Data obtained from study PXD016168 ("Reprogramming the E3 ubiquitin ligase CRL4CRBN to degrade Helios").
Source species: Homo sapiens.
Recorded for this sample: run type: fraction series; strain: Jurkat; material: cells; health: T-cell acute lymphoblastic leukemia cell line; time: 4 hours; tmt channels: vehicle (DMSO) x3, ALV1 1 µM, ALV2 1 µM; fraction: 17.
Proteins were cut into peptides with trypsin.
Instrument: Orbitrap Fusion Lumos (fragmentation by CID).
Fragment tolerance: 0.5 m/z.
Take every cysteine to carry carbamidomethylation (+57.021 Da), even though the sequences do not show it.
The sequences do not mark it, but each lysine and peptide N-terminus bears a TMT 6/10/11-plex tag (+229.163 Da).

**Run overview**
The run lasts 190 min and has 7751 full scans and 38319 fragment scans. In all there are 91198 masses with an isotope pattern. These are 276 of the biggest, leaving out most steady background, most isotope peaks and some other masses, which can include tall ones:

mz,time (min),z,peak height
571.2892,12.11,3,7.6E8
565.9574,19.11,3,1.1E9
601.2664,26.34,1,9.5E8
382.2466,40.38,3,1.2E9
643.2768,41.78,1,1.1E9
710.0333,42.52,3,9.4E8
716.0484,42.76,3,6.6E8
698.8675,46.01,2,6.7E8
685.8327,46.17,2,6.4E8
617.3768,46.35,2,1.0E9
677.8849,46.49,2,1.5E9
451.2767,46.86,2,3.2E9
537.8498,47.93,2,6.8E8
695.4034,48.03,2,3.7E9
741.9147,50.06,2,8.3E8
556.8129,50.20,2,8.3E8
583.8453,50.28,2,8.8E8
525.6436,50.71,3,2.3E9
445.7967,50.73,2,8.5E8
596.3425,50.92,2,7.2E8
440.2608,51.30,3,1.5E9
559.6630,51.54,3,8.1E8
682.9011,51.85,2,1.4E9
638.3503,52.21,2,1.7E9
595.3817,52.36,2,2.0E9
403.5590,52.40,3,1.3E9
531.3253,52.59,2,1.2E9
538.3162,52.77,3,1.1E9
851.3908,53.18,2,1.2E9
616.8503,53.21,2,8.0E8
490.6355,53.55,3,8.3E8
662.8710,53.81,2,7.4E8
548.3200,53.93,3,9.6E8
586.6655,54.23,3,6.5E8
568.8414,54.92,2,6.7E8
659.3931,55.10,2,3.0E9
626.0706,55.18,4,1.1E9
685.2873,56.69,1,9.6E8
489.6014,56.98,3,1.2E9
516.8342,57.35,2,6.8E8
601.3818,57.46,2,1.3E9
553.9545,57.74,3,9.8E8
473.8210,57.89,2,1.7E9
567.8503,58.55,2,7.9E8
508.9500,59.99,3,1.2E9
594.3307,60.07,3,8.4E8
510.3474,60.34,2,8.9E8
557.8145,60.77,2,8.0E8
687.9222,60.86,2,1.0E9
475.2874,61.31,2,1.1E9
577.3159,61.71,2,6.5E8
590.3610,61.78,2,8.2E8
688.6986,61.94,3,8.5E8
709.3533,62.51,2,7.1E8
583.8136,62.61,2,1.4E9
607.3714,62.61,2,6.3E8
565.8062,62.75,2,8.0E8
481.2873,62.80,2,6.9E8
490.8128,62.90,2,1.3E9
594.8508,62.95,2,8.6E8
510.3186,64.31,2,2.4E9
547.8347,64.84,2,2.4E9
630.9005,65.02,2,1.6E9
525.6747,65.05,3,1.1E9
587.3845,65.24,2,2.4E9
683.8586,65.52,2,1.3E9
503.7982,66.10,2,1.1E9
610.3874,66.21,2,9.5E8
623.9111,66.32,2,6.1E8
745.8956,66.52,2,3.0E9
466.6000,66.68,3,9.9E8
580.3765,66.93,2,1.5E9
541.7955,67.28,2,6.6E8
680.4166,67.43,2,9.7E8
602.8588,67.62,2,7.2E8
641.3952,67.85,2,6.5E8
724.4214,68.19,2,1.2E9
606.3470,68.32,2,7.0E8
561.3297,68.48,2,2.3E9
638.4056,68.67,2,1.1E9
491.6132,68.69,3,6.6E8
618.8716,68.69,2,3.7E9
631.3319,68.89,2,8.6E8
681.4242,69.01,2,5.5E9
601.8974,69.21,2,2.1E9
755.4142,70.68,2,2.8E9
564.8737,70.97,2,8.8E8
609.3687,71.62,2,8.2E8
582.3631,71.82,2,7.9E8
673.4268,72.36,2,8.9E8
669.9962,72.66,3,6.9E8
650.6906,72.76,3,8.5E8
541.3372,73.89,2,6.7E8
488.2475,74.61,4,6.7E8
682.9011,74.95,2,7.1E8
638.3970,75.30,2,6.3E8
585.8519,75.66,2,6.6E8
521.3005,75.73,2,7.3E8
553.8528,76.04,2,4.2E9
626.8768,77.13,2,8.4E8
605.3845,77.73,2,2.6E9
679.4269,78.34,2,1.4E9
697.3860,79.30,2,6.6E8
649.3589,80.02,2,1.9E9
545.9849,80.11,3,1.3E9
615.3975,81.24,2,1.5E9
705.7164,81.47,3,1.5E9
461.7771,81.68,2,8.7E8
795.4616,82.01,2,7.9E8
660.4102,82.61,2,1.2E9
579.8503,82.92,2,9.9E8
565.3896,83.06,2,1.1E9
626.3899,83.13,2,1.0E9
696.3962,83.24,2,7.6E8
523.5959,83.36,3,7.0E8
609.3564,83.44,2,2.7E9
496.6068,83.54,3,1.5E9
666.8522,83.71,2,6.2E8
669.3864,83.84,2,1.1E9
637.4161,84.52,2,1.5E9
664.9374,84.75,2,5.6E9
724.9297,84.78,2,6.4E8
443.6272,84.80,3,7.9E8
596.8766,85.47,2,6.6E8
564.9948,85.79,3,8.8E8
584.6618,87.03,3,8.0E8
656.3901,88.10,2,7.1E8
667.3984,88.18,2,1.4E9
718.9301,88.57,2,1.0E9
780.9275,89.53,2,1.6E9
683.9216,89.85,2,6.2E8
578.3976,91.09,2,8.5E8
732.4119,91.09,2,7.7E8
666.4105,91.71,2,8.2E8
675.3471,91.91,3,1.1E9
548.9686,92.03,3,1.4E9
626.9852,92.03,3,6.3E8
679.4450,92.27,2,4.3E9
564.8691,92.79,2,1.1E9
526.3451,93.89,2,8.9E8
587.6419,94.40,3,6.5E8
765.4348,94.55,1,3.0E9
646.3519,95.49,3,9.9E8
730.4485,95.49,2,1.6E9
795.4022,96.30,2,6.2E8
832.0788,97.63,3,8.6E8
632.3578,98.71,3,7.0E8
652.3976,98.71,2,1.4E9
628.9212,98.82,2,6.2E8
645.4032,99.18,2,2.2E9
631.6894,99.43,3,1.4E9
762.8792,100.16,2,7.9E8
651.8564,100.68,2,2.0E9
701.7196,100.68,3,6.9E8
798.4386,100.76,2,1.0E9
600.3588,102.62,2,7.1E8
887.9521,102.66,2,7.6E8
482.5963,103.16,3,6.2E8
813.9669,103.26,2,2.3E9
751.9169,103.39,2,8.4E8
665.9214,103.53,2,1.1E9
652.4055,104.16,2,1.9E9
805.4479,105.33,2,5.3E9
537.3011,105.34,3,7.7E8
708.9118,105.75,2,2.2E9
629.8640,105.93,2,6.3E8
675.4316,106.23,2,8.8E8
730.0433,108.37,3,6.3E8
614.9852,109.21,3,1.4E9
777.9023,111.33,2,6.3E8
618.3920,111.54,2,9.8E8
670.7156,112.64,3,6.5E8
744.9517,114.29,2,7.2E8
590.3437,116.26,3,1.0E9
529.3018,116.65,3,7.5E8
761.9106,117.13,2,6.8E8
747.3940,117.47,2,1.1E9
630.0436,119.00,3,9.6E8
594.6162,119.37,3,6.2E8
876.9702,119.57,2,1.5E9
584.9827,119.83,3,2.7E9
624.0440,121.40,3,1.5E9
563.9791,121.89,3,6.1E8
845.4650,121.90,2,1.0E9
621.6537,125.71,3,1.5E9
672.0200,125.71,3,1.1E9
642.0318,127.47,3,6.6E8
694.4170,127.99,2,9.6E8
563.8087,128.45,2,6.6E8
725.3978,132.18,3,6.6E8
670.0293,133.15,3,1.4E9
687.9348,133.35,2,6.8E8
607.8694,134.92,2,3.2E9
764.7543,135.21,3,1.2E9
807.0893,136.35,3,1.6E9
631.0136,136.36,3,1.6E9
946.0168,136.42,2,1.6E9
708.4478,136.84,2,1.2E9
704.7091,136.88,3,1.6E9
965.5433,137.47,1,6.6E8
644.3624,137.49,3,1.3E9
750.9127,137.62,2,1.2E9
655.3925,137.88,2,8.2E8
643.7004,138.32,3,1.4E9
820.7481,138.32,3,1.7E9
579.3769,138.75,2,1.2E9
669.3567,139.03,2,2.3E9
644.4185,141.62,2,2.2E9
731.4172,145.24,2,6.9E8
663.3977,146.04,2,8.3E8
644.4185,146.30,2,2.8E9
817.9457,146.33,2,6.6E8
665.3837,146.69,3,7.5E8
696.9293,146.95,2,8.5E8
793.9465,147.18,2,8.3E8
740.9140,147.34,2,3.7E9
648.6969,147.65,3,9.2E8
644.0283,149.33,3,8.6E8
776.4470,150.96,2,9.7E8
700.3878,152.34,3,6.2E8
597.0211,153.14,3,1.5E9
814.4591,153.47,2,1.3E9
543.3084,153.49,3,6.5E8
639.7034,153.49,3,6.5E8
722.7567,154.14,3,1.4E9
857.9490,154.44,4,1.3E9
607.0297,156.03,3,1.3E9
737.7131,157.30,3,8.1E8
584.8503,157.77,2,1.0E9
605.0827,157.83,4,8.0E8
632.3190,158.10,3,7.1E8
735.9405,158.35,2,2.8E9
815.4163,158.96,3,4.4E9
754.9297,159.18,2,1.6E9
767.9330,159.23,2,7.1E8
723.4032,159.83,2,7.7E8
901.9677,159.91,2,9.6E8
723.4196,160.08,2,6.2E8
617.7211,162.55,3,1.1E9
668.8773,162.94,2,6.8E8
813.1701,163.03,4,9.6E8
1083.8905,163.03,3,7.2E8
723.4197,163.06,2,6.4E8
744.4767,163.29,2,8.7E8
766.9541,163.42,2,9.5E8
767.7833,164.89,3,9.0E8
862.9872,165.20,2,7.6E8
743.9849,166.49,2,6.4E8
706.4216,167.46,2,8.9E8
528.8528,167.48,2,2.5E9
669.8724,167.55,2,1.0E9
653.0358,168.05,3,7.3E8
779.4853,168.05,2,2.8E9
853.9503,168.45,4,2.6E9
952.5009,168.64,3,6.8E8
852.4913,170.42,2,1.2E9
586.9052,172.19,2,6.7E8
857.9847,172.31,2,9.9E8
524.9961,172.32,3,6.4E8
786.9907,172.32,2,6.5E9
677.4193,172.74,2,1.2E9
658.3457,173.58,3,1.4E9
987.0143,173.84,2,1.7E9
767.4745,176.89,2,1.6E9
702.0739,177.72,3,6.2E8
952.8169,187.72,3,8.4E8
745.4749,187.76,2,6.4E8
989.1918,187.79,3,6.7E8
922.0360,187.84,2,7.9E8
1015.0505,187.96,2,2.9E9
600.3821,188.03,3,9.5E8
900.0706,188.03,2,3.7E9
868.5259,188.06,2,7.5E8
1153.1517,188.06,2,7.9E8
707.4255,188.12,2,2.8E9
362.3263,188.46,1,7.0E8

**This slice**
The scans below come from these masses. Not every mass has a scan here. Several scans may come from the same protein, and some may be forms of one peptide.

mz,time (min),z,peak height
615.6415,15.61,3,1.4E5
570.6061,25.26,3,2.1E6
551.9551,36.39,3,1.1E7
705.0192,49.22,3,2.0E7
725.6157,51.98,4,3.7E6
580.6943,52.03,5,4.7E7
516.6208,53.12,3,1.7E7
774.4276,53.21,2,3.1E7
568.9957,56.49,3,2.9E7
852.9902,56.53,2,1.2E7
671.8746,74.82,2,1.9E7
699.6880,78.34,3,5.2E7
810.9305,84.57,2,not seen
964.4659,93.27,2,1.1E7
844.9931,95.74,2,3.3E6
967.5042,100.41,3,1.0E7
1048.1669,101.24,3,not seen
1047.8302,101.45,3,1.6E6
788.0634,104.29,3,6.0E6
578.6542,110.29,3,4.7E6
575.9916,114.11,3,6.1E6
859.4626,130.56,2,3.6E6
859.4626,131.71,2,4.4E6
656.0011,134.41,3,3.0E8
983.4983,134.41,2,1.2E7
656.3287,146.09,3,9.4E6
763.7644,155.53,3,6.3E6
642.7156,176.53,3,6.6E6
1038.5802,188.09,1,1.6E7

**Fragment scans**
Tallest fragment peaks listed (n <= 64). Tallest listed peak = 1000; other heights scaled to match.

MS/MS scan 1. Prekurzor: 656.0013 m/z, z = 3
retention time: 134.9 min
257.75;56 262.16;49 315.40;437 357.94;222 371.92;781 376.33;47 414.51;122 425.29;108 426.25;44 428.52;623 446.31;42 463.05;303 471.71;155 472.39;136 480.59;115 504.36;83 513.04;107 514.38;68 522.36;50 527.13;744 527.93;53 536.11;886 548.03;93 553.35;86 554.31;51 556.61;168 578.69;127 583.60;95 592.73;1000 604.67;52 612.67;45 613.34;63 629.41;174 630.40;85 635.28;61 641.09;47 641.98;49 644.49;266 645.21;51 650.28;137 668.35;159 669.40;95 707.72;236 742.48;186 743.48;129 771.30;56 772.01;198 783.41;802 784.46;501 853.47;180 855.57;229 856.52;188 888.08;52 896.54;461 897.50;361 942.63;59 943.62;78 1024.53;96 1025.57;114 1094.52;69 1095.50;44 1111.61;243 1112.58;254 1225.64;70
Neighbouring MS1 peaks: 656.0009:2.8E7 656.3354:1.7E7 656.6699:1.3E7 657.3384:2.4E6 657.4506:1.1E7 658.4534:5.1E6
Ranked matches: {"FHDLLSQLDDQYSR": "99%"}
Source protein: Signal transducer and activator of transcription 1-alpha/beta (STAT1, P42224)
Peak annotations: 257.75: b2^2, 262.16: y2, 315.40: b3^2, 371.92: b4^2, 425.29: y3, 428.52: b5^2, 513.04: y8^2, 514.38: b2, 527.13: b7-H2O^2, 536.11: b7^2, 553.35: y4, 556.61: y9^2, 583.60: b8-H2O^2, 592.73: b8^2, 629.41: b3, 630.40: b3 isotope, 641.09: b9-H2O^2, 668.35: y5, 707.72: b10^2, 742.48: b4, 783.41: y6, 784.46: y6 isotope, 855.57: b5, 896.54: b13^2 or y7, 942.63: b6, 1024.53: y8, 1094.52: y9-NH3, 1095.50: y9-NH3 isotope, 1111.61: y9

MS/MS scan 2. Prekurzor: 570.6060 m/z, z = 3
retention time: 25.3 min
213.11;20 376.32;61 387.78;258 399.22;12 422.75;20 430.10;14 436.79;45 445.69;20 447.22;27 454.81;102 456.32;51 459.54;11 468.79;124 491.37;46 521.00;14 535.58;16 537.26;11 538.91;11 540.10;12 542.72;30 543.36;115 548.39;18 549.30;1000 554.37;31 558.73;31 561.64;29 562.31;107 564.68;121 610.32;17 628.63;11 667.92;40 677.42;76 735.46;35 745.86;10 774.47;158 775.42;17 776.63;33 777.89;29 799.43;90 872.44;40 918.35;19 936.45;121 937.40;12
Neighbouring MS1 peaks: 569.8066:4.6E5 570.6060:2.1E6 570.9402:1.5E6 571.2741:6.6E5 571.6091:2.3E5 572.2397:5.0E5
Ranked matches: {"CM(+15.99)FDHPDADK": "99%"}
Source protein: Endoribonuclease Dicer (DICER1, Q9UPY3)
Peak annotations: 376.32: y1, 387.78: y5^2, 456.32: y6^2, 468.79: b5^2, 491.37: y2, 562.31: y3, 564.68: precursor-H2O^3, 667.92: b9^2, 677.42: y4, 774.47: y5, 775.42: y5 isotope, 799.43: b4, 936.45: b5, 937.40: b5 isotope

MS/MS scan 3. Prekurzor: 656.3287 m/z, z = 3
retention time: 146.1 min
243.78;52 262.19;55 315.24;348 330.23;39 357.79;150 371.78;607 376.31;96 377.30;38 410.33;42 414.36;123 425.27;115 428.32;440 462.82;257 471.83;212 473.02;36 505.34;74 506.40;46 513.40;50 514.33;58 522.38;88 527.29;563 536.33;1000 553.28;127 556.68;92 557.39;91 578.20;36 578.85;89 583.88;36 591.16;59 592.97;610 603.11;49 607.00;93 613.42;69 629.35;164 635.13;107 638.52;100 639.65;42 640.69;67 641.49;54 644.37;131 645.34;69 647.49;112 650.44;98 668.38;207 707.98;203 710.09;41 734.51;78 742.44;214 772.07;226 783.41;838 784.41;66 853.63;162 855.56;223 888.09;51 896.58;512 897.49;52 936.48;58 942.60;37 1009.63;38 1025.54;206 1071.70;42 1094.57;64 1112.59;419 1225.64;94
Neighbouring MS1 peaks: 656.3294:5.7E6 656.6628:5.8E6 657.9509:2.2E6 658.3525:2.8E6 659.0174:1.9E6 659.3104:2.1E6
Relative to scan 1, this peptide measures about 0.98 Da heavier. The peaks in common include that scan's b10^2, y2, y3, y4, y5, y6, y8^2 and y9^2.
Ranked matches: {"FHDLLSQ(+0.98)LDDQYSR": "99%"}
Source protein: Signal transducer and activator of transcription 1-alpha/beta (STAT1, P42224)
Peak annotations: 262.19: y2, 315.24: b3^2, 371.78: b4^2, 425.27: y3, 428.32: b5^2, 471.83: b6^2, 513.40: y8^2, 514.33: b2, 527.29: b7-H2O^2, 536.33: b7^2, 553.28: y4, 556.68: y9^2, 583.88: b8-H2O^2, 592.97: b8^2, 613.42: y10^2, 629.35: b3, 668.38: y5, 707.98: b10^2, 742.44: b4, 772.07: b11^2, 783.41: y6, 784.41: y6 isotope, 853.63: b12^2, 855.56: b5, 888.09: b13-H2O^2, 896.58: y7, 897.49: y7 isotope, 942.60: b6, 1025.54: y8, 1071.70: b7, 1094.57: y9-H2O, 1112.59: y9, 1225.64: y10

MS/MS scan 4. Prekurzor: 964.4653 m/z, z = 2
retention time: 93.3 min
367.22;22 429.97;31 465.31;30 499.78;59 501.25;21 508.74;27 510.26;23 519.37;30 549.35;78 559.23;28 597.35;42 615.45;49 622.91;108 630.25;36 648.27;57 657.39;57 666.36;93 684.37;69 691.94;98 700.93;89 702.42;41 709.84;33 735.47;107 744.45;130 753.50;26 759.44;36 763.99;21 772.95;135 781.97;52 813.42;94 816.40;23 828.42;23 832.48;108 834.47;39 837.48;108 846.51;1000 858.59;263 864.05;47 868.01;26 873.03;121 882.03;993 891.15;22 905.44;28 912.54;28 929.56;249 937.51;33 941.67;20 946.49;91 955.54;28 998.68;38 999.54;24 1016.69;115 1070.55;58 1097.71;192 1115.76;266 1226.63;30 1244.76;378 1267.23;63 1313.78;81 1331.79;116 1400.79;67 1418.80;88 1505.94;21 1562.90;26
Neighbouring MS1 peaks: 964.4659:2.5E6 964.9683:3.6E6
Ranked matches: {"HTFSGVASVESSSGEAF": "99%"}
Source protein: Alpha-2-HS-glycoprotein (AHSG, P12763, Bos taurus), a common contaminant
Peak annotations: 367.22: b1, 510.26: y5, 615.45: b3, 622.91: b10^2, 666.36: y7-H2O, 700.93: b12-H2O^2, 702.42: b4, 744.45: b13-H2O^2, 759.44: b5, 813.42: y8, 837.48: b15-H2O^2, 846.51: b15^2, 858.59: b6, 873.03: b16-H2O^2, 882.03: b16^2, 912.54: y9, 929.56: b7, 955.54: precursor-H2O^2, 998.68: b8-H2O, 1016.69: b8, 1070.55: y11, 1097.71: b9-H2O, 1115.76: b9, 1226.63: y13, 1244.76: b10, 1313.78: y14 or b11-H2O, 1331.79: b11, 1400.79: b12-H2O, 1418.80: b12, 1505.94: b13, 1562.90: b14

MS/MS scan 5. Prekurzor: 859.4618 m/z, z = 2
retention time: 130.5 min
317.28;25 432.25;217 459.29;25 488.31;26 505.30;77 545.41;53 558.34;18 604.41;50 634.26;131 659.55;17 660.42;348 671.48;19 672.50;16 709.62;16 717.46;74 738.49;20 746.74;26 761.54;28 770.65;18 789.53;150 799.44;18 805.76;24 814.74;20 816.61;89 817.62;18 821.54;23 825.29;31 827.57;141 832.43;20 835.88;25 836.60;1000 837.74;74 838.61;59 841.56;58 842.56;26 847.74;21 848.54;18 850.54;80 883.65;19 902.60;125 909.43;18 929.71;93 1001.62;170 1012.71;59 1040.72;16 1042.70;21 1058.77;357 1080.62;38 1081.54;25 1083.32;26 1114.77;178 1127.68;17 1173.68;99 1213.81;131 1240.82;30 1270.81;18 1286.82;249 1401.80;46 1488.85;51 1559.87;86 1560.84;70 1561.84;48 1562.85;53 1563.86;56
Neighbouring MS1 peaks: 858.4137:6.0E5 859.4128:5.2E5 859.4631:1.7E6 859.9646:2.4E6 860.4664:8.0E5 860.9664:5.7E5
Ranked matches: {"SDIDEIVLVGGS(+27.99)TR": "55%", "SDIDEIVLVGGST(+27.99)R": "30%", "none of these": "15%"}
Source protein: Endoplasmic reticulum chaperone BiP (HSPA5, P11021)
Peak annotations under the best match: 317.28: b1, 432.25: b2, 488.31: y5-NH3, 505.30: y5, 545.41: b3, 604.41: y6, 660.42: b4, 717.46: y7, 761.54: a5, 789.53: b5, 816.61: y8, 817.62: y8 isotope, 850.54: precursor-H2O^2, 902.60: b6, 929.71: y9, 1001.62: b7, 1040.72: y10-H2O, 1058.77: y10, 1114.77: b8, 1173.68: y11, 1213.81: b9, 1270.81: b10, 1286.82: y12, 1401.80: y13

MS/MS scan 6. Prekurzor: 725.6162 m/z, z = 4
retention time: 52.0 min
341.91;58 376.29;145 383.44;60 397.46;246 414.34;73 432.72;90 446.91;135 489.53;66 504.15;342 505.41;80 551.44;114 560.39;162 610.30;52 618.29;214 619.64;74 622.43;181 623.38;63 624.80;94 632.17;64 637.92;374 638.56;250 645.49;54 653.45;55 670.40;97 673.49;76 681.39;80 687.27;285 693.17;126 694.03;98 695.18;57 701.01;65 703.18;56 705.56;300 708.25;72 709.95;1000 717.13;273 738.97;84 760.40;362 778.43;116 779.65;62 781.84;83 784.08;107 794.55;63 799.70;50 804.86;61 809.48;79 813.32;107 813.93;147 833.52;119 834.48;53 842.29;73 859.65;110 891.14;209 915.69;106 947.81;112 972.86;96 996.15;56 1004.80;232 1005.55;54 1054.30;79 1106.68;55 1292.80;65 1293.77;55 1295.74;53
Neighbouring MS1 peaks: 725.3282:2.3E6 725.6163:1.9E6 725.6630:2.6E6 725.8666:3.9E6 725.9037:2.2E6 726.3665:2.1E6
Ranked matches: {"LAHGGQVNLDM(+15.99)EDHRDEDFVK": "99%"}
Source protein: NSFL1 cofactor p47 (NSFL1C, Q9UNZ2)
Peak annotations: 376.29: y1, 397.46: b6^2, 414.34: b2, 446.91: b7^2, 504.15: b8^2, 551.44: b3, 560.39: b9^2, 618.29: b10^2, 622.43: y3, 623.38: y3 isotope, 632.17: y13^3, 637.92: y8^2, 703.18: y15^3, 784.08: y18^3, 813.32: b13^2, 833.52: y11^2, 891.14: y12^2, 947.81: y13^2, 1004.80: y14^2, 1054.30: y15^2

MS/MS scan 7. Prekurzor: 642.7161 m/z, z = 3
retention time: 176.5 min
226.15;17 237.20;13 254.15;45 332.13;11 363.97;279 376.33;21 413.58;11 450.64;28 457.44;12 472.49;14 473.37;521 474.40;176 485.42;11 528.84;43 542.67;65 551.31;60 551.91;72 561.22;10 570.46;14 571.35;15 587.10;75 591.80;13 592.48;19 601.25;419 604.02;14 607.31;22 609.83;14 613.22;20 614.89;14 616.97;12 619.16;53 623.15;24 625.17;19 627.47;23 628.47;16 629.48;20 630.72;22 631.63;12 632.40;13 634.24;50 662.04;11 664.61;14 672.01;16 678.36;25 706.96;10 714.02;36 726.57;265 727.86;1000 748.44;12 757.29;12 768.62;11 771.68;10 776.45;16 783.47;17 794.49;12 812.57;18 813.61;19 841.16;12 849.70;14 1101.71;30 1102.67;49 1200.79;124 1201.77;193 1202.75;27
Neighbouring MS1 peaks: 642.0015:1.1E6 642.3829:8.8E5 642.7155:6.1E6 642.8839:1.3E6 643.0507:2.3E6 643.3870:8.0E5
Ranked matches: {"ILNELSSDVPGVPK": "99%"}
Source protein: Isoform 23 of cAMP-responsive element modulator (CREM, Q03060-26) (or a close relative)
Peak annotations: 363.97: y5^2, 376.33: y1, 473.37: y2, 474.40: y2 isotope, 551.31: b8^2, 601.25: b9^2, 726.57: y5, 727.86: b12^2, 1101.71: b8, 1200.79: b9

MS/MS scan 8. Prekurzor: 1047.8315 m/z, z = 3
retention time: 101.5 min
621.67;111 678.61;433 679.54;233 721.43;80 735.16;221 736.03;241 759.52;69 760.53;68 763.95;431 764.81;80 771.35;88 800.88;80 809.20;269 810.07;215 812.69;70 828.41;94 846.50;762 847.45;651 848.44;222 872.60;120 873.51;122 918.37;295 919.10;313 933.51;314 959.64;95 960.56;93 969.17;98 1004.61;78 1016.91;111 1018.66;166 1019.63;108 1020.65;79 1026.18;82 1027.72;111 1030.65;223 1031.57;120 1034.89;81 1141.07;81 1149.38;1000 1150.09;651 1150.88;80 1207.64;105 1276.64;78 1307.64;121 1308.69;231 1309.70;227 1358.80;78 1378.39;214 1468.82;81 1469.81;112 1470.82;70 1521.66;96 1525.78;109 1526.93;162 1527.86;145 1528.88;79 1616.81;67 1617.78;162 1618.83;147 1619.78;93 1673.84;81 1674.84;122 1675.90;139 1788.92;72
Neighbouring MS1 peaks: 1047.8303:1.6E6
Ranked matches: {"QAQAMLSSHGDLGPPDTGMGDPASSDLTR": "90%"}
Source protein: Transcriptional-regulating factor 1 (TRERF1, Q96PN7)
Peak annotations: 678.61: y6 or b11^2, 735.16: b12^2, 759.52: b5, 809.20: y16^2, 846.50: y8, 872.60: b6, 918.37: b16^2, 959.64: b7, 1018.66: y10, 1019.63: y10 isotope, 1307.64: y13, 1468.82: b12, 1525.78: b13, 1616.81: y16, 1673.84: y17

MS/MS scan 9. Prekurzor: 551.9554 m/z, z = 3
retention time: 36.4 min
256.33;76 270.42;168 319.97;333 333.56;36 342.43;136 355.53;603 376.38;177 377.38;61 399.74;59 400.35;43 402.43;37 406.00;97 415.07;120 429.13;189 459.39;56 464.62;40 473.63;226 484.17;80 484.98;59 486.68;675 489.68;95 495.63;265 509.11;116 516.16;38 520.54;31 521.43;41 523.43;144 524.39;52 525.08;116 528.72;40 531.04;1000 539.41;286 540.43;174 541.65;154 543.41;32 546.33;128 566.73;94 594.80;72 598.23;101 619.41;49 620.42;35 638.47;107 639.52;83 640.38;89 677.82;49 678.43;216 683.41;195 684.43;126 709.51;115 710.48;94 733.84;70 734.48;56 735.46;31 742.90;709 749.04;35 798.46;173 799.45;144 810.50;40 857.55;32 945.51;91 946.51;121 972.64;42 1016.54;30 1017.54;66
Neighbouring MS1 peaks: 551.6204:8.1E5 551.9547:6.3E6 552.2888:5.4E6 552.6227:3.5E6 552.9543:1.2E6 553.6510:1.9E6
Ranked matches: {"ATHVAFDCM(+15.99)K": "99%"}
Source protein: 1-acyl-sn-glycerol-3-phosphate acyltransferase epsilon (AGPAT5, Q9NUQ2)
Peak annotations: 270.42: b3^2, 319.97: b4^2, 342.43: y3^2, 355.53: b5^2, 376.38: y1, 377.38: y1 isotope, 399.74: y4^2, 402.43: b2, 429.13: b6^2, 473.63: y5^2, 486.68: b7^2, 509.11: y6^2, 521.43: b3-H2O, 523.43: y2, 524.39: y2 isotope, 539.41: b3, 546.33: precursor-H2O^3, 566.73: b8^2, 638.47: b4, 683.41: y3, 709.51: b5, 798.46: y4, 945.51: y5, 1016.54: y6

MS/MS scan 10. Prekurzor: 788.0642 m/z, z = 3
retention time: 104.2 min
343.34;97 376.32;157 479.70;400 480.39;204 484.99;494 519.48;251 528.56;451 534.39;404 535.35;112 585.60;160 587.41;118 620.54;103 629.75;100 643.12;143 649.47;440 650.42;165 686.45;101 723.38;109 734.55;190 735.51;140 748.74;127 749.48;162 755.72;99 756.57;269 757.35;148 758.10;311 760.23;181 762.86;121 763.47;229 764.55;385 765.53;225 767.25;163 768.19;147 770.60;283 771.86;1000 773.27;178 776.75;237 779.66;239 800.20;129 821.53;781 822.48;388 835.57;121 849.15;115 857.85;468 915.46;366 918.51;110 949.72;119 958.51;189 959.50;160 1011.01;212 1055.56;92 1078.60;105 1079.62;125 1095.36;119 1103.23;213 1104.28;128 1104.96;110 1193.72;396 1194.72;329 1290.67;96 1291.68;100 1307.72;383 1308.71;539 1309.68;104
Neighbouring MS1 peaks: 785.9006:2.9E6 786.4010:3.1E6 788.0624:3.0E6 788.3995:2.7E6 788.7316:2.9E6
Ranked matches: {"IMLFTNEDNPHGN(+0.98)DSAK": "90%"}
Source protein: X-ray repair cross-complementing protein 6 (XRCC6, P12956)
Peak annotations: 343.34: b1, 376.32: y1, 519.48: y8-H2O^2, 528.56: y8^2, 534.39: y3, 535.35: y3 isotope, 585.60: y9^2, 587.41: b3, 643.12: y10^2, 649.47: y4, 650.42: y4 isotope, 734.55: b4, 764.55: y5 or y12^2, 771.86: b11^2, 800.20: b12^2, 821.53: y6, 822.48: y6 isotope, 835.57: b5, 857.85: b13^2, 949.72: b6 or b15-H2O^2, 958.51: y7 or b15^2, 1055.56: y8, 1078.60: b7, 1193.72: b8, 1194.72: b8 isotope, 1307.72: b9

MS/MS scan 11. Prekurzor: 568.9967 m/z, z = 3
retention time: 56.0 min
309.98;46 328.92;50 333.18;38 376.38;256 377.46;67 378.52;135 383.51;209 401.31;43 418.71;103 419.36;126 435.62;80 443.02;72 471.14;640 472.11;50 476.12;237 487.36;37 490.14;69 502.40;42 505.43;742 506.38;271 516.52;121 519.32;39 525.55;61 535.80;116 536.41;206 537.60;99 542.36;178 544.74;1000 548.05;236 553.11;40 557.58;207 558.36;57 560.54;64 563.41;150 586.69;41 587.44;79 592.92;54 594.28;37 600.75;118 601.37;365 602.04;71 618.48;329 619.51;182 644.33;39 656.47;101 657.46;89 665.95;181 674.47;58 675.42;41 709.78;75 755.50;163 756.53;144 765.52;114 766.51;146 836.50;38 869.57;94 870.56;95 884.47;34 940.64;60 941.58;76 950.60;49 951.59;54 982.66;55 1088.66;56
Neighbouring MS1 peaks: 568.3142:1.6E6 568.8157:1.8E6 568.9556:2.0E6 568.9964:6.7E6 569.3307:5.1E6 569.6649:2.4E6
Ranked matches: {"AVQQVNAM(+15.99)IEK": "99%"}
Source protein: Deoxyhypusine synthase (DHPS, P49366)
Peak annotations: 376.38: y1, 377.46: y1 isotope, 378.52: b5^2, 383.51: y4^2, 418.71: y5^2, 435.62: b6^2, 471.14: b7^2, 476.12: y6^2, 487.36: y2-H2O, 505.43: y2, 506.38: y2 isotope, 516.52: y7-H2O^2, 525.55: y7^2, 544.74: b8^2, 563.41: precursor-H2O^3, 618.48: y3, 656.47: b4, 755.50: b5, 765.52: y4, 836.50: y5, 869.57: b6, 940.64: b7, 950.60: y6

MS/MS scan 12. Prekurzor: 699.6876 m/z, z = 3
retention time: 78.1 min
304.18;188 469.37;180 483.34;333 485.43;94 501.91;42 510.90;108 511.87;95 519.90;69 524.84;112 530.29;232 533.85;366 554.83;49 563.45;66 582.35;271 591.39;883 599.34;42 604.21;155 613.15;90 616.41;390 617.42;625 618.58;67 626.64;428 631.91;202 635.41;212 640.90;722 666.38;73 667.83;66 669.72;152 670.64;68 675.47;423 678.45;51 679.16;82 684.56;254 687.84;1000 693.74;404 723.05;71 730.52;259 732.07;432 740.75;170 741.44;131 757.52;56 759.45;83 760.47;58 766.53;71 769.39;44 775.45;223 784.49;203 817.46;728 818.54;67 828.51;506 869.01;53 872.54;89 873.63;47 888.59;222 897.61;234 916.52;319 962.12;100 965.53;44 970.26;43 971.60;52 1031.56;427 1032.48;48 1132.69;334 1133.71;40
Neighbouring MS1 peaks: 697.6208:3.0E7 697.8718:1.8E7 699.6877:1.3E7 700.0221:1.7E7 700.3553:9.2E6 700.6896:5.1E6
Ranked matches: {"LAAMPDHTDVSLSPEER": "99%"}
Source protein: AMSH-like protease (STAMBPL1, Q96FJ0)
Peak annotations: 304.18: y2, 483.34: b7^2, 485.43: b3, 524.84: b8-H2O^2, 530.29: y4, 533.85: b8^2, 582.35: b9-H2O^2, 591.39: b9^2, 599.34: y5-H2O, 616.41: b4, 617.42: y5, 618.58: y5 isotope, 631.91: b10-H2O^2, 635.41: y11^2, 640.90: b10^2, 675.47: b11-H2O^2, 684.56: b11^2, 693.74: precursor-H2O^3, 730.52: y6, 732.07: b12-H2O^2, 775.45: b13-H2O^2, 784.49: b13^2, 817.46: y7, 818.54: y7 isotope, 828.51: b6, 869.01: y16-H2O^2, 888.59: b15-H2O^2, 897.61: b15^2, 916.52: y8, 962.12: b16^2, 965.53: b7, 1031.56: y9, 1032.48: y9 isotope, 1132.69: y10, 1133.71: y10 isotope

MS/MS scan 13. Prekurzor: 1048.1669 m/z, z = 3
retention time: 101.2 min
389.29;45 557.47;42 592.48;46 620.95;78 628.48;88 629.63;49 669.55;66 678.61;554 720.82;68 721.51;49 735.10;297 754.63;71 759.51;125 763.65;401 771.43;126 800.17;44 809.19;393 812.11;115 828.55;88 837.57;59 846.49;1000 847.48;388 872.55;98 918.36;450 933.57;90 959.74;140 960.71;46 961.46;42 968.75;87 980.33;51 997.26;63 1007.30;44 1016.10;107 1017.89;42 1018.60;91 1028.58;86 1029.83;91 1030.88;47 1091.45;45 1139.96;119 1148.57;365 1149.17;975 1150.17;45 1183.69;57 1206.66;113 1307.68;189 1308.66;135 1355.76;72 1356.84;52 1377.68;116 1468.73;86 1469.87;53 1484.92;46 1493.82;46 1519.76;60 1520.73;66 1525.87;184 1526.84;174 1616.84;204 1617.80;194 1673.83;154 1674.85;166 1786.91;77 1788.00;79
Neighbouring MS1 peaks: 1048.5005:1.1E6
Ranked matches: {"QAQAMLSSHGDLGPPDTGMGDPASSDLTR via the M+1 peak": "99%"}
Source protein: Transcriptional-regulating factor 1 (TRERF1, Q96PN7)
Peak annotations: 389.29: y3, 557.47: b3, 592.48: b9^2, 620.95: b10^2, 628.48: b4, 678.61: b11^2 or y6, 735.10: b12^2, 759.51: b5, 763.65: b13^2, 809.19: y16^2, 812.11: b14^2, 828.55: y8-H2O or y17-H2O^2, 837.57: y17^2, 846.49: y8, 847.48: y8 isotope, 872.55: b6, 918.36: b16^2, 959.74: b17-H2O^2 or b7, 968.75: b17^2, 980.33: y20^2, 997.26: b18^2, 1018.60: y10, 1028.58: b8-H2O, 1139.96: b21-H2O^2 or b21-NH3^2, 1148.57: b21^2, 1183.69: b9, 1206.66: y12, 1307.68: y13, 1308.66: y13 isotope, 1355.76: b11, 1356.84: b11 isotope, 1468.73: b12, 1469.87: b12 isotope, 1519.76: y15, 1520.73: y15 isotope, 1525.87: b13, 1526.84: b13 isotope, 1616.84: y16, 1617.80: y16 isotope, 1673.83: y17, 1674.85: y17 isotope, 1786.91: y18, 1788.00: y18 isotope

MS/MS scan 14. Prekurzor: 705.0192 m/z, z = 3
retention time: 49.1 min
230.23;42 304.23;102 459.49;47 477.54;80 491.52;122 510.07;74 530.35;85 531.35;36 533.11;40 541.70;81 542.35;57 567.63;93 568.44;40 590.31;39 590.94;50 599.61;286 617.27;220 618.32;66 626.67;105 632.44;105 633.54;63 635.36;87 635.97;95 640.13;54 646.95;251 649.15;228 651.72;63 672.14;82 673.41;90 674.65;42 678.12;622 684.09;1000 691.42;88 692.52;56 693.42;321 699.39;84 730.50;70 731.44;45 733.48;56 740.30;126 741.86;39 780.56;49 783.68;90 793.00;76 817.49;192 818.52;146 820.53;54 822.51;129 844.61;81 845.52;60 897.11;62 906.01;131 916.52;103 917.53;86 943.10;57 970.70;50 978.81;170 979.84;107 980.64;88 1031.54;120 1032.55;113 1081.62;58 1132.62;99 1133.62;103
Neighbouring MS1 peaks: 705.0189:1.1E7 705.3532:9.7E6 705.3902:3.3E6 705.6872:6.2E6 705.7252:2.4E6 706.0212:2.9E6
Against scan 12, the neutral mass is about 15.99 Da heavier. The peaks in common include that scan's y4, y5, y6, y7, y8, y9, y10 and y11^2. Shifted by that mass, divided by the ion's charge: scan 12's b4 to 632.44, b6 to 844.61, b7^2 to 491.52, b8^2 to 541.70, b9^2 to 599.61.
Ranked matches: {"LAAM(+15.99)PDHTDVSLSPEER": "99%"}
Source protein: AMSH-like protease (STAMBPL1, Q96FJ0)
Peak annotations: 304.23: y2, 491.52: b7^2, 530.35: y4, 531.35: y4 isotope, 541.70: b8^2, 567.63: y15^3, 599.61: b9^2, 617.27: y5, 618.32: y5 isotope, 632.44: b4, 635.36: y11^2, 649.15: b10^2, 699.39: precursor-H2O^3, 730.50: y6, 783.68: b13-H2O^2, 817.49: y7, 844.61: b6, 916.52: y8, 1031.54: y9, 1132.62: y10

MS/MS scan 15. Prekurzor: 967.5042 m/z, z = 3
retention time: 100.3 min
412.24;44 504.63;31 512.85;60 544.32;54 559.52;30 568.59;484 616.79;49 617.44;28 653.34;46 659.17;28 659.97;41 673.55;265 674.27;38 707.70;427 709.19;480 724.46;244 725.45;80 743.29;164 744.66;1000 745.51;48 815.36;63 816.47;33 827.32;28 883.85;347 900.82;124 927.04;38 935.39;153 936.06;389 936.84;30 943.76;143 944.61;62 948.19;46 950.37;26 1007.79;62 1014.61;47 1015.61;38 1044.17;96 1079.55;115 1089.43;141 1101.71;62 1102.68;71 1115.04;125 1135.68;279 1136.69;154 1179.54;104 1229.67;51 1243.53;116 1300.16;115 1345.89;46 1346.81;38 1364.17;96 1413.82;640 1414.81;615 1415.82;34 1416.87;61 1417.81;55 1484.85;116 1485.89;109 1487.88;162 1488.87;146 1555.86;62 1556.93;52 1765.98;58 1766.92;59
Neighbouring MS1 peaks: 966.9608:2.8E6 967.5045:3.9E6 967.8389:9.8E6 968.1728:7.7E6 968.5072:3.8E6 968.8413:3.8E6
Ranked matches: {"AHSGAAPWQPLAAPSGASAQAAEQLQR": "99%"}
Source protein: Interleukin-1 receptor-associated kinase 1 (IRAK1, P51617)
Peak annotations: 544.32: y4, 568.59: b9^2, 653.34: b5, 659.17: y13^2, 673.55: y5 or b11^2, 707.70: y14^2, 709.19: b12^2, 724.46: b6, 725.45: b6 isotope, 743.29: y15^2, 744.66: b13^2, 883.85: y18^2, 900.82: b17^2, 935.39: b18-H2O^2 or b18-NH3^2, 943.76: y8 or b18^2, 1014.61: y9, 1015.61: y9 isotope, 1079.55: b21^2, 1089.43: y21^2, 1101.71: y10, 1115.04: b22^2, 1135.68: b9, 1136.69: b9 isotope, 1179.54: b23^2, 1229.67: y12, 1243.53: b24^2, 1300.16: b25^2, 1345.89: b11, 1346.81: b11 isotope, 1364.17: b26^2, 1413.82: y14, 1414.81: y14 isotope, 1416.87: b12, 1417.81: b12 isotope, 1484.85: y15, 1485.89: y15 isotope, 1487.88: b13, 1488.87: b13 isotope, 1555.86: y16, 1556.93: y16 isotope, 1765.98: y18, 1766.92: y18 isotope

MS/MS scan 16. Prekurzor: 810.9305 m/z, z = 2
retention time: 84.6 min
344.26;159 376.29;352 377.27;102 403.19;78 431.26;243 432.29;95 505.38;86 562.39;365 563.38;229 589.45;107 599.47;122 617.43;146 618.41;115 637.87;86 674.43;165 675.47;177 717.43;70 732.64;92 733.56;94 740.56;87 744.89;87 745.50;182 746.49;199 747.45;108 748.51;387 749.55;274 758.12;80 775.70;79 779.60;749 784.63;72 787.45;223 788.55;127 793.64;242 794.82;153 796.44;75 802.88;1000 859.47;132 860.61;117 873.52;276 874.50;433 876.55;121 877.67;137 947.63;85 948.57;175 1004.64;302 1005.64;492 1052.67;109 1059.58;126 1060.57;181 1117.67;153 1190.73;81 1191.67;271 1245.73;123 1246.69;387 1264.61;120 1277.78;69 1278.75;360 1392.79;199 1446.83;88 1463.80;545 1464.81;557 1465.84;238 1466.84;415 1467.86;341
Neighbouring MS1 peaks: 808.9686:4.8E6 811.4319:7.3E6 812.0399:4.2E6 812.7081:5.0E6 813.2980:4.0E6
Ranked matches: {"NSWGAQWGEK": "99%"}
Source protein: Cathepsin W (CTSW, P56202)
Peak annotations: 344.26: b1, 376.29: y1, 377.27: y1 isotope, 403.19: a2, 431.26: b2, 432.29: b2 isotope, 505.38: y2, 562.39: y3, 589.45: a3, 599.47: b3-H2O, 617.43: b3, 674.43: b4, 717.43: a5, 745.50: b5, 748.51: y4, 802.88: precursor-NH3^2, 859.47: y5-NH3, 873.52: b6, 876.55: y5, 947.63: y6, 1004.64: y7, 1059.58: b7, 1190.73: y8, 1245.73: b9, 1277.78: y9

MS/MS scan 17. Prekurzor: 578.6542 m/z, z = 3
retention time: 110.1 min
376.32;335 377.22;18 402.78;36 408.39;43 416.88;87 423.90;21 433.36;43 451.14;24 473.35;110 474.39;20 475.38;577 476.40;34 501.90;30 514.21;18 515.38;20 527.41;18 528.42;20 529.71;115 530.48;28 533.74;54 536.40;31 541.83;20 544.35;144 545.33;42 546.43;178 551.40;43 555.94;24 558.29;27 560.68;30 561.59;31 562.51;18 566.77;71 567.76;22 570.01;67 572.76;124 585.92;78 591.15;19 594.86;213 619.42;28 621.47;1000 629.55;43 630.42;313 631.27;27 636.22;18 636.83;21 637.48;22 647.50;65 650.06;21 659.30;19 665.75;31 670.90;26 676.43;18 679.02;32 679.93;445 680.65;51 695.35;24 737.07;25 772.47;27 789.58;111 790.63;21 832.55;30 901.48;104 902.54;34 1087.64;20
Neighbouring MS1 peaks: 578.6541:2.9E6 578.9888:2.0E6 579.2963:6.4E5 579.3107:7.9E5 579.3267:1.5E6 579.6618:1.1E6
Ranked matches: {"ENADLEWTAVK": "99%"}
Source protein: Interleukin-1 receptor-associated kinase 1 (IRAK1, P51617)
Peak annotations: 376.32: y1, 377.22: y1 isotope, 473.35: b2, 474.39: b2 isotope, 475.38: y2, 476.40: y2 isotope, 529.71: y7-H2O^2 or y7-NH3^2, 544.35: b3, 545.33: b3 isotope, 546.43: y3, 572.76: precursor-H2O^3, 594.86: b8^2, 621.47: b9-H2O^2, 629.55: y4-H2O, 630.42: b9^2, 647.50: y4, 679.93: b10^2, 772.47: b5, 901.48: b6, 902.54: b6 isotope, 1087.64: b7

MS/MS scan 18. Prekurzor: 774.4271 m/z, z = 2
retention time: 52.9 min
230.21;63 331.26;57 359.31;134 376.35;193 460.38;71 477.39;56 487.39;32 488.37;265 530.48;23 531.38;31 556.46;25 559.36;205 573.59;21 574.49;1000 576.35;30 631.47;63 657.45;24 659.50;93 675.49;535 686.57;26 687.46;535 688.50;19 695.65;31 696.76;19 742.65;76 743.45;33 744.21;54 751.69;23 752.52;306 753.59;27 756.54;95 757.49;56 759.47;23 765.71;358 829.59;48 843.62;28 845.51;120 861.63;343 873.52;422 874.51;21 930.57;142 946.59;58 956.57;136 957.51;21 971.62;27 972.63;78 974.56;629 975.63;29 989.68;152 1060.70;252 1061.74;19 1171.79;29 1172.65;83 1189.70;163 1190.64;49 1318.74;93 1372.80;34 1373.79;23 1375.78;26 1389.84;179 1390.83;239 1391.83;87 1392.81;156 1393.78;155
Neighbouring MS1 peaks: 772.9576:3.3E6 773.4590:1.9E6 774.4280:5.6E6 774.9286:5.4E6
Ranked matches: {"EEAQWTPTK": "99%"}
Source protein: Centrosomal protein of 170 kDa (CEP170, Q5SW79)
Peak annotations: 331.26: a1, 359.31: b1, 376.35: y1, 477.39: y2, 488.37: b2, 531.38: a3, 556.46: y3-H2O, 559.36: b3, 574.49: y3, 657.45: y4-H2O, 659.50: a4, 675.49: y4, 687.46: b4, 688.50: b4 isotope, 765.71: precursor-H2O^2, 843.62: y5-H2O, 845.51: a5, 861.63: y5, 873.52: b5, 874.51: b5 isotope, 946.59: a6, 956.57: b6-H2O, 971.62: y6-H2O, 972.63: y6-NH3, 974.56: b6, 975.63: b6 isotope, 989.68: y6, 1060.70: y7, 1061.74: y7 isotope, 1171.79: y8-H2O, 1172.65: b8, 1189.70: y8, 1190.64: y8 isotope

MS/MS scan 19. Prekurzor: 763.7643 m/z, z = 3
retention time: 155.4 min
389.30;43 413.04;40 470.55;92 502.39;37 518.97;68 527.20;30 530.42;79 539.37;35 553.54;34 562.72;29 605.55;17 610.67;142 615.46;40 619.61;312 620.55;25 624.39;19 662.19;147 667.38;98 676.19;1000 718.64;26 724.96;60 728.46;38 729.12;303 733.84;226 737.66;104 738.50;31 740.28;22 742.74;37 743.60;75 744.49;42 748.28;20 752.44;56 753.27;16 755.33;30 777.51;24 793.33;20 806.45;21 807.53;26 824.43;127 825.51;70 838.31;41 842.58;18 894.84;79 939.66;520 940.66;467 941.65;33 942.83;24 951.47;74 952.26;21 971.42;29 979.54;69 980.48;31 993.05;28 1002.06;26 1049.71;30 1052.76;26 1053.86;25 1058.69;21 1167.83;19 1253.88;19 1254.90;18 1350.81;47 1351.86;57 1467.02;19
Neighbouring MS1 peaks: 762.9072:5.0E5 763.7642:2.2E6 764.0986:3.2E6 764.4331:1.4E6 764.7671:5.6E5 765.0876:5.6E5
Ranked matches: {"QHELSPDSNLPVQLLTIR": "99%"}
Source protein: E3 ubiquitin-protein ligase TM129 (TMEM129, A0AVI4)
Peak annotations: 389.30: y3, 470.55: y8^2, 502.39: y4, 610.67: b9-H2O^2, 615.46: y5, 619.61: b9^2, 624.39: b3, 676.19: b10^2, 733.84: y13^2, 737.66: b4, 738.50: b4 isotope, 743.60: y6, 744.49: y6 isotope, 806.45: b5-H2O, 807.53: b5-NH3, 824.43: b5, 825.51: b5 isotope, 842.58: y7, 939.66: y8, 1052.76: y9, 1253.88: y11, 1254.90: y11 isotope, 1350.81: b10, 1351.86: y12-NH3

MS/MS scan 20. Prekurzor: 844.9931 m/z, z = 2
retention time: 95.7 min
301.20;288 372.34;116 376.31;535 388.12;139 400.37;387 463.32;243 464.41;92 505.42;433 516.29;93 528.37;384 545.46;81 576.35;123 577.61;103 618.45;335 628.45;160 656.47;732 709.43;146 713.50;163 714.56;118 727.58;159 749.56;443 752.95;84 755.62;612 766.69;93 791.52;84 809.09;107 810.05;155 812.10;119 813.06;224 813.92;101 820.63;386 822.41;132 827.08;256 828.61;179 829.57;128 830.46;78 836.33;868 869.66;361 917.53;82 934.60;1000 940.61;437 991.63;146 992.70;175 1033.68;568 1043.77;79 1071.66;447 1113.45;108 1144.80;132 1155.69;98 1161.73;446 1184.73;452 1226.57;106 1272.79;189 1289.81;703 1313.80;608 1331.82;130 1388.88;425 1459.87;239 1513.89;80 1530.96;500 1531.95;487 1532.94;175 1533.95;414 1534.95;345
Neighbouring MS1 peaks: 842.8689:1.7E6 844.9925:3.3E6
Against scan 11, the neutral mass is about 16.00 Da lighter. The peaks in common include that scan's b4, b5, b6, b7, y1, y2 and y3. Shifted by that mass: scan 11's y4 to 749.56, y5 to 820.63, y6 to 934.60.
Ranked matches: {"AVQQVNAMIEK": "99%"}
Source protein: Deoxyhypusine synthase (DHPS, P49366)
Peak annotations: 301.20: b1, 372.34: a2, 376.31: y1, 400.37: b2, 505.42: y2, 528.37: b3, 618.45: y3, 628.45: a4, 656.47: b4, 727.58: a5, 749.56: y4, 755.62: b5, 820.63: y5, 836.33: precursor-H2O^2, 869.66: b6, 917.53: y6-NH3, 934.60: y6, 940.61: b7, 1033.68: y7, 1043.77: a8, 1071.66: b8, 1144.80: y8-NH3, 1161.73: y8, 1184.73: b9, 1272.79: y9-NH3, 1289.81: y9, 1313.80: b10, 1388.88: y10

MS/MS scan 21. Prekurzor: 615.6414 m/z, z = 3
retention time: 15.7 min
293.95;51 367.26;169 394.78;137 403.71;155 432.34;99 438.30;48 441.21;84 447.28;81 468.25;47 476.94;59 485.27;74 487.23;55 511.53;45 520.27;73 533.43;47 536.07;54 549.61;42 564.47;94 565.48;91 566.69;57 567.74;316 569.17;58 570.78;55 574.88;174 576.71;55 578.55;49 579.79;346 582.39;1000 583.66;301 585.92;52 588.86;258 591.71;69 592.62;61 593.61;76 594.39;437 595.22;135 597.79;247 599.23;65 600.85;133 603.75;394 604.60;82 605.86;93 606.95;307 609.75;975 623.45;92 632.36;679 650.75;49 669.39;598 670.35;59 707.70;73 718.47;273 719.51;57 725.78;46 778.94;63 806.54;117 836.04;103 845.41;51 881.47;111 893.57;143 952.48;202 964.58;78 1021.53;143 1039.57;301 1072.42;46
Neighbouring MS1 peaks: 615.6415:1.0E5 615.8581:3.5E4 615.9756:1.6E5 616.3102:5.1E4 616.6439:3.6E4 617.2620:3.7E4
Ranked matches: {"SDATNYASHSPPVNR": "99%"}
Source protein: AMSH-like protease (STAMBPL1, Q96FJ0)
Peak annotations: 394.78: y7-H2O^2, 403.71: y7^2, 432.34: b2, 438.30: y8-H2O^2, 447.28: y8^2, 476.94: b7^2, 520.27: b8^2, 564.47: y10^2, 579.79: b9-H2O^2, 582.39: y5, 588.86: b9^2, 609.75: precursor-H2O^3, 623.45: b10-H2O^2, 632.36: b10^2, 669.39: y6, 670.35: y6 isotope, 718.47: b5, 719.51: b5 isotope, 778.94: b13^2, 806.54: y7, 836.04: b14^2, 881.47: b6, 893.57: y8, 952.48: b7, 964.58: y9, 1021.53: b8-H2O, 1039.57: b8

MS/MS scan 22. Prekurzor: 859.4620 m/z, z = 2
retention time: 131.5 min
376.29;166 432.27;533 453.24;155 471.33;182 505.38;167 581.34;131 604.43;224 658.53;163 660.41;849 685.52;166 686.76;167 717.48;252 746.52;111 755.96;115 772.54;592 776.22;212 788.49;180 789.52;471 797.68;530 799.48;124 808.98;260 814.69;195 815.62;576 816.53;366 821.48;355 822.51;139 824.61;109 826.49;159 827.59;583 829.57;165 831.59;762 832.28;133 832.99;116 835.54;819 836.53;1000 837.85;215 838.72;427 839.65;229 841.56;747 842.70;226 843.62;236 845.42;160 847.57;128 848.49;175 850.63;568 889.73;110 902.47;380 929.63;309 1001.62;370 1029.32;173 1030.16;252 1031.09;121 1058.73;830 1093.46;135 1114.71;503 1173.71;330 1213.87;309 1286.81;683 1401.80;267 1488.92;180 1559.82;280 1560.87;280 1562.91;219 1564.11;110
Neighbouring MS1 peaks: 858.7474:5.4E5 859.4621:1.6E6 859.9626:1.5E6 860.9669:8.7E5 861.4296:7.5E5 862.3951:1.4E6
Ranked matches: {"SDIDEIVLVGGS(+27.99)TR": "55%", "SDIDEIVLVGGST(+27.99)R": "30%", "none of these": "15%"}
Source protein: Endoplasmic reticulum chaperone BiP (HSPA5, P11021)
Peak annotations under the best match: 432.27: b2, 505.38: y5, 604.43: y6, 660.41: b4, 717.48: y7, 789.52: b5, 799.48: y8-NH3, 816.53: y8, 850.63: precursor-H2O^2, 902.47: b6, 929.63: y9, 1001.62: b7, 1058.73: y10, 1114.71: b8, 1173.71: y11, 1213.87: b9, 1286.81: y12, 1401.80: y13

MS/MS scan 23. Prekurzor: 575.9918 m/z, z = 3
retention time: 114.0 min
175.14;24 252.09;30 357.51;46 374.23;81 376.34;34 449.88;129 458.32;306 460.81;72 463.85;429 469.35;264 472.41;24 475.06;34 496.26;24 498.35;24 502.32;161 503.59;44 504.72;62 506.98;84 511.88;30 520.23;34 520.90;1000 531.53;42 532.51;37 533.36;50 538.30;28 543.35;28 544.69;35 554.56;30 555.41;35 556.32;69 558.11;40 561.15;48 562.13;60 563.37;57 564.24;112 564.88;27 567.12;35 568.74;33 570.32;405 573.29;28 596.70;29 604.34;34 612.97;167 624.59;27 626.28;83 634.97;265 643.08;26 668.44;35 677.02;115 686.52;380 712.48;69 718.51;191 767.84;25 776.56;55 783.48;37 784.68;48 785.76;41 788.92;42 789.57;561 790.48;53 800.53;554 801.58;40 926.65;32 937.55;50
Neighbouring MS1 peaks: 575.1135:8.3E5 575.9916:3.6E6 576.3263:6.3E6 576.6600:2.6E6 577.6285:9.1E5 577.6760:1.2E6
Ranked matches: {"LDIFAHNLAQAQR": "99%"}
Source protein: Cathepsin W (CTSW, P56202)
Peak annotations: 175.14: y1, 374.23: y3, 458.32: b2, 463.85: b6^2, 469.35: y8^2, 502.32: y4, 520.90: b7^2, 555.41: y5-H2O, 556.32: y5-NH3, 570.32: precursor-H2O^3, 573.29: y5, 612.97: b9^2, 634.97: y11^2, 677.02: b10^2, 686.52: y6, 712.48: b11^2, 718.51: b4, 776.56: b12^2, 789.57: b5, 790.48: b5 isotope, 800.53: y7, 801.58: y7 isotope, 926.65: b6, 937.55: y8

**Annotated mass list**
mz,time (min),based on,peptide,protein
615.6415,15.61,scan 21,SDATNYASHSPPVNR,STAMBPL1
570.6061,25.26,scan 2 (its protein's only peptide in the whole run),CM(+15.99)FDHPDADK,DICER1 (rests on one peptide)
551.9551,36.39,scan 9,ATHVAFDCM(+15.99)K,AGPAT5
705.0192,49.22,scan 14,LAAM(+15.99)PDHTDVSLSPEER,STAMBPL1
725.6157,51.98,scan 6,LAHGGQVNLDM(+15.99)EDHRDEDFVK,NSFL1C
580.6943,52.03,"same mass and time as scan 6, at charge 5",LAHGGQVNLDM(+15.99)EDHRDEDFVK,NSFL1C
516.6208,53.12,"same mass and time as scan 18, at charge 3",EEAQWTPTK,CEP170
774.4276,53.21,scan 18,EEAQWTPTK,CEP170
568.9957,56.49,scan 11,AVQQVNAM(+15.99)IEK,DHPS
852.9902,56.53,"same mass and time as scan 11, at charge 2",AVQQVNAM(+15.99)IEK,DHPS
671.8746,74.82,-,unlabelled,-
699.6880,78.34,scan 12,LAAMPDHTDVSLSPEER,STAMBPL1
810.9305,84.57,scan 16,NSWGAQWGEK,CTSW
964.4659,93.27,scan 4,HTFSGVASVESSSGEAF,"AHSG of Bos taurus, a contaminant"
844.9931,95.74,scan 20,AVQQVNAMIEK,DHPS
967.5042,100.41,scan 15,AHSGAAPWQPLAAPSGASAQAAEQLQR,IRAK1
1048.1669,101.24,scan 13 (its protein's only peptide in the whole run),QAQAMLSSHGDLGPPDTGMGDPASSDLTR via the M+1 peak,TRERF1 (rests on one peptide)
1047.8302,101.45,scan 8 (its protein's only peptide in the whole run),QAQAMLSSHGDLGPPDTGMGDPASSDLTR,TRERF1 (rests on one peptide)
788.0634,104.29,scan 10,IMLFTNEDNPHGN(+0.98)DSAK,XRCC6
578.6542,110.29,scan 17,ENADLEWTAVK,IRAK1
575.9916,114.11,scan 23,LDIFAHNLAQAQR,CTSW
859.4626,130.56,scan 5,SDIDEIVLVGGS(+27.99)TR (site uncertain),HSPA5
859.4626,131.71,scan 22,SDIDEIVLVGGS(+27.99)TR (site uncertain),HSPA5
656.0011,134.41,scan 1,FHDLLSQLDDQYSR,STAT1
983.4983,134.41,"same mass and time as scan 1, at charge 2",FHDLLSQLDDQYSR,STAT1
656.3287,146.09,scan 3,FHDLLSQ(+0.98)LDDQYSR,STAT1
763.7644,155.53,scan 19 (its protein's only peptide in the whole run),QHELSPDSNLPVQLLTIR,TMEM129 (rests on one peptide)
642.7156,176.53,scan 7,ILNELSSDVPGVPK,CREM (or a close relative)
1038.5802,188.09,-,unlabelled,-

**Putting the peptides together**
- Scans 12, 14 and 21: 2 peptides of AMSH-like protease (STAMBPL1, Q96FJ0). These scans cover residues 13-29 and 233-247 of its 436 residues.
- Scans 15 and 17: 2 peptides of Interleukin-1 receptor-associated kinase 1 (IRAK1, P51617). These scans cover residues 243-253 and 554-580 of its 712 residues.
- Scans 16 and 23: 2 peptides of Cathepsin W (CTSW, P56202). These scans cover residues 63-75 and 331-340 of its 376 residues.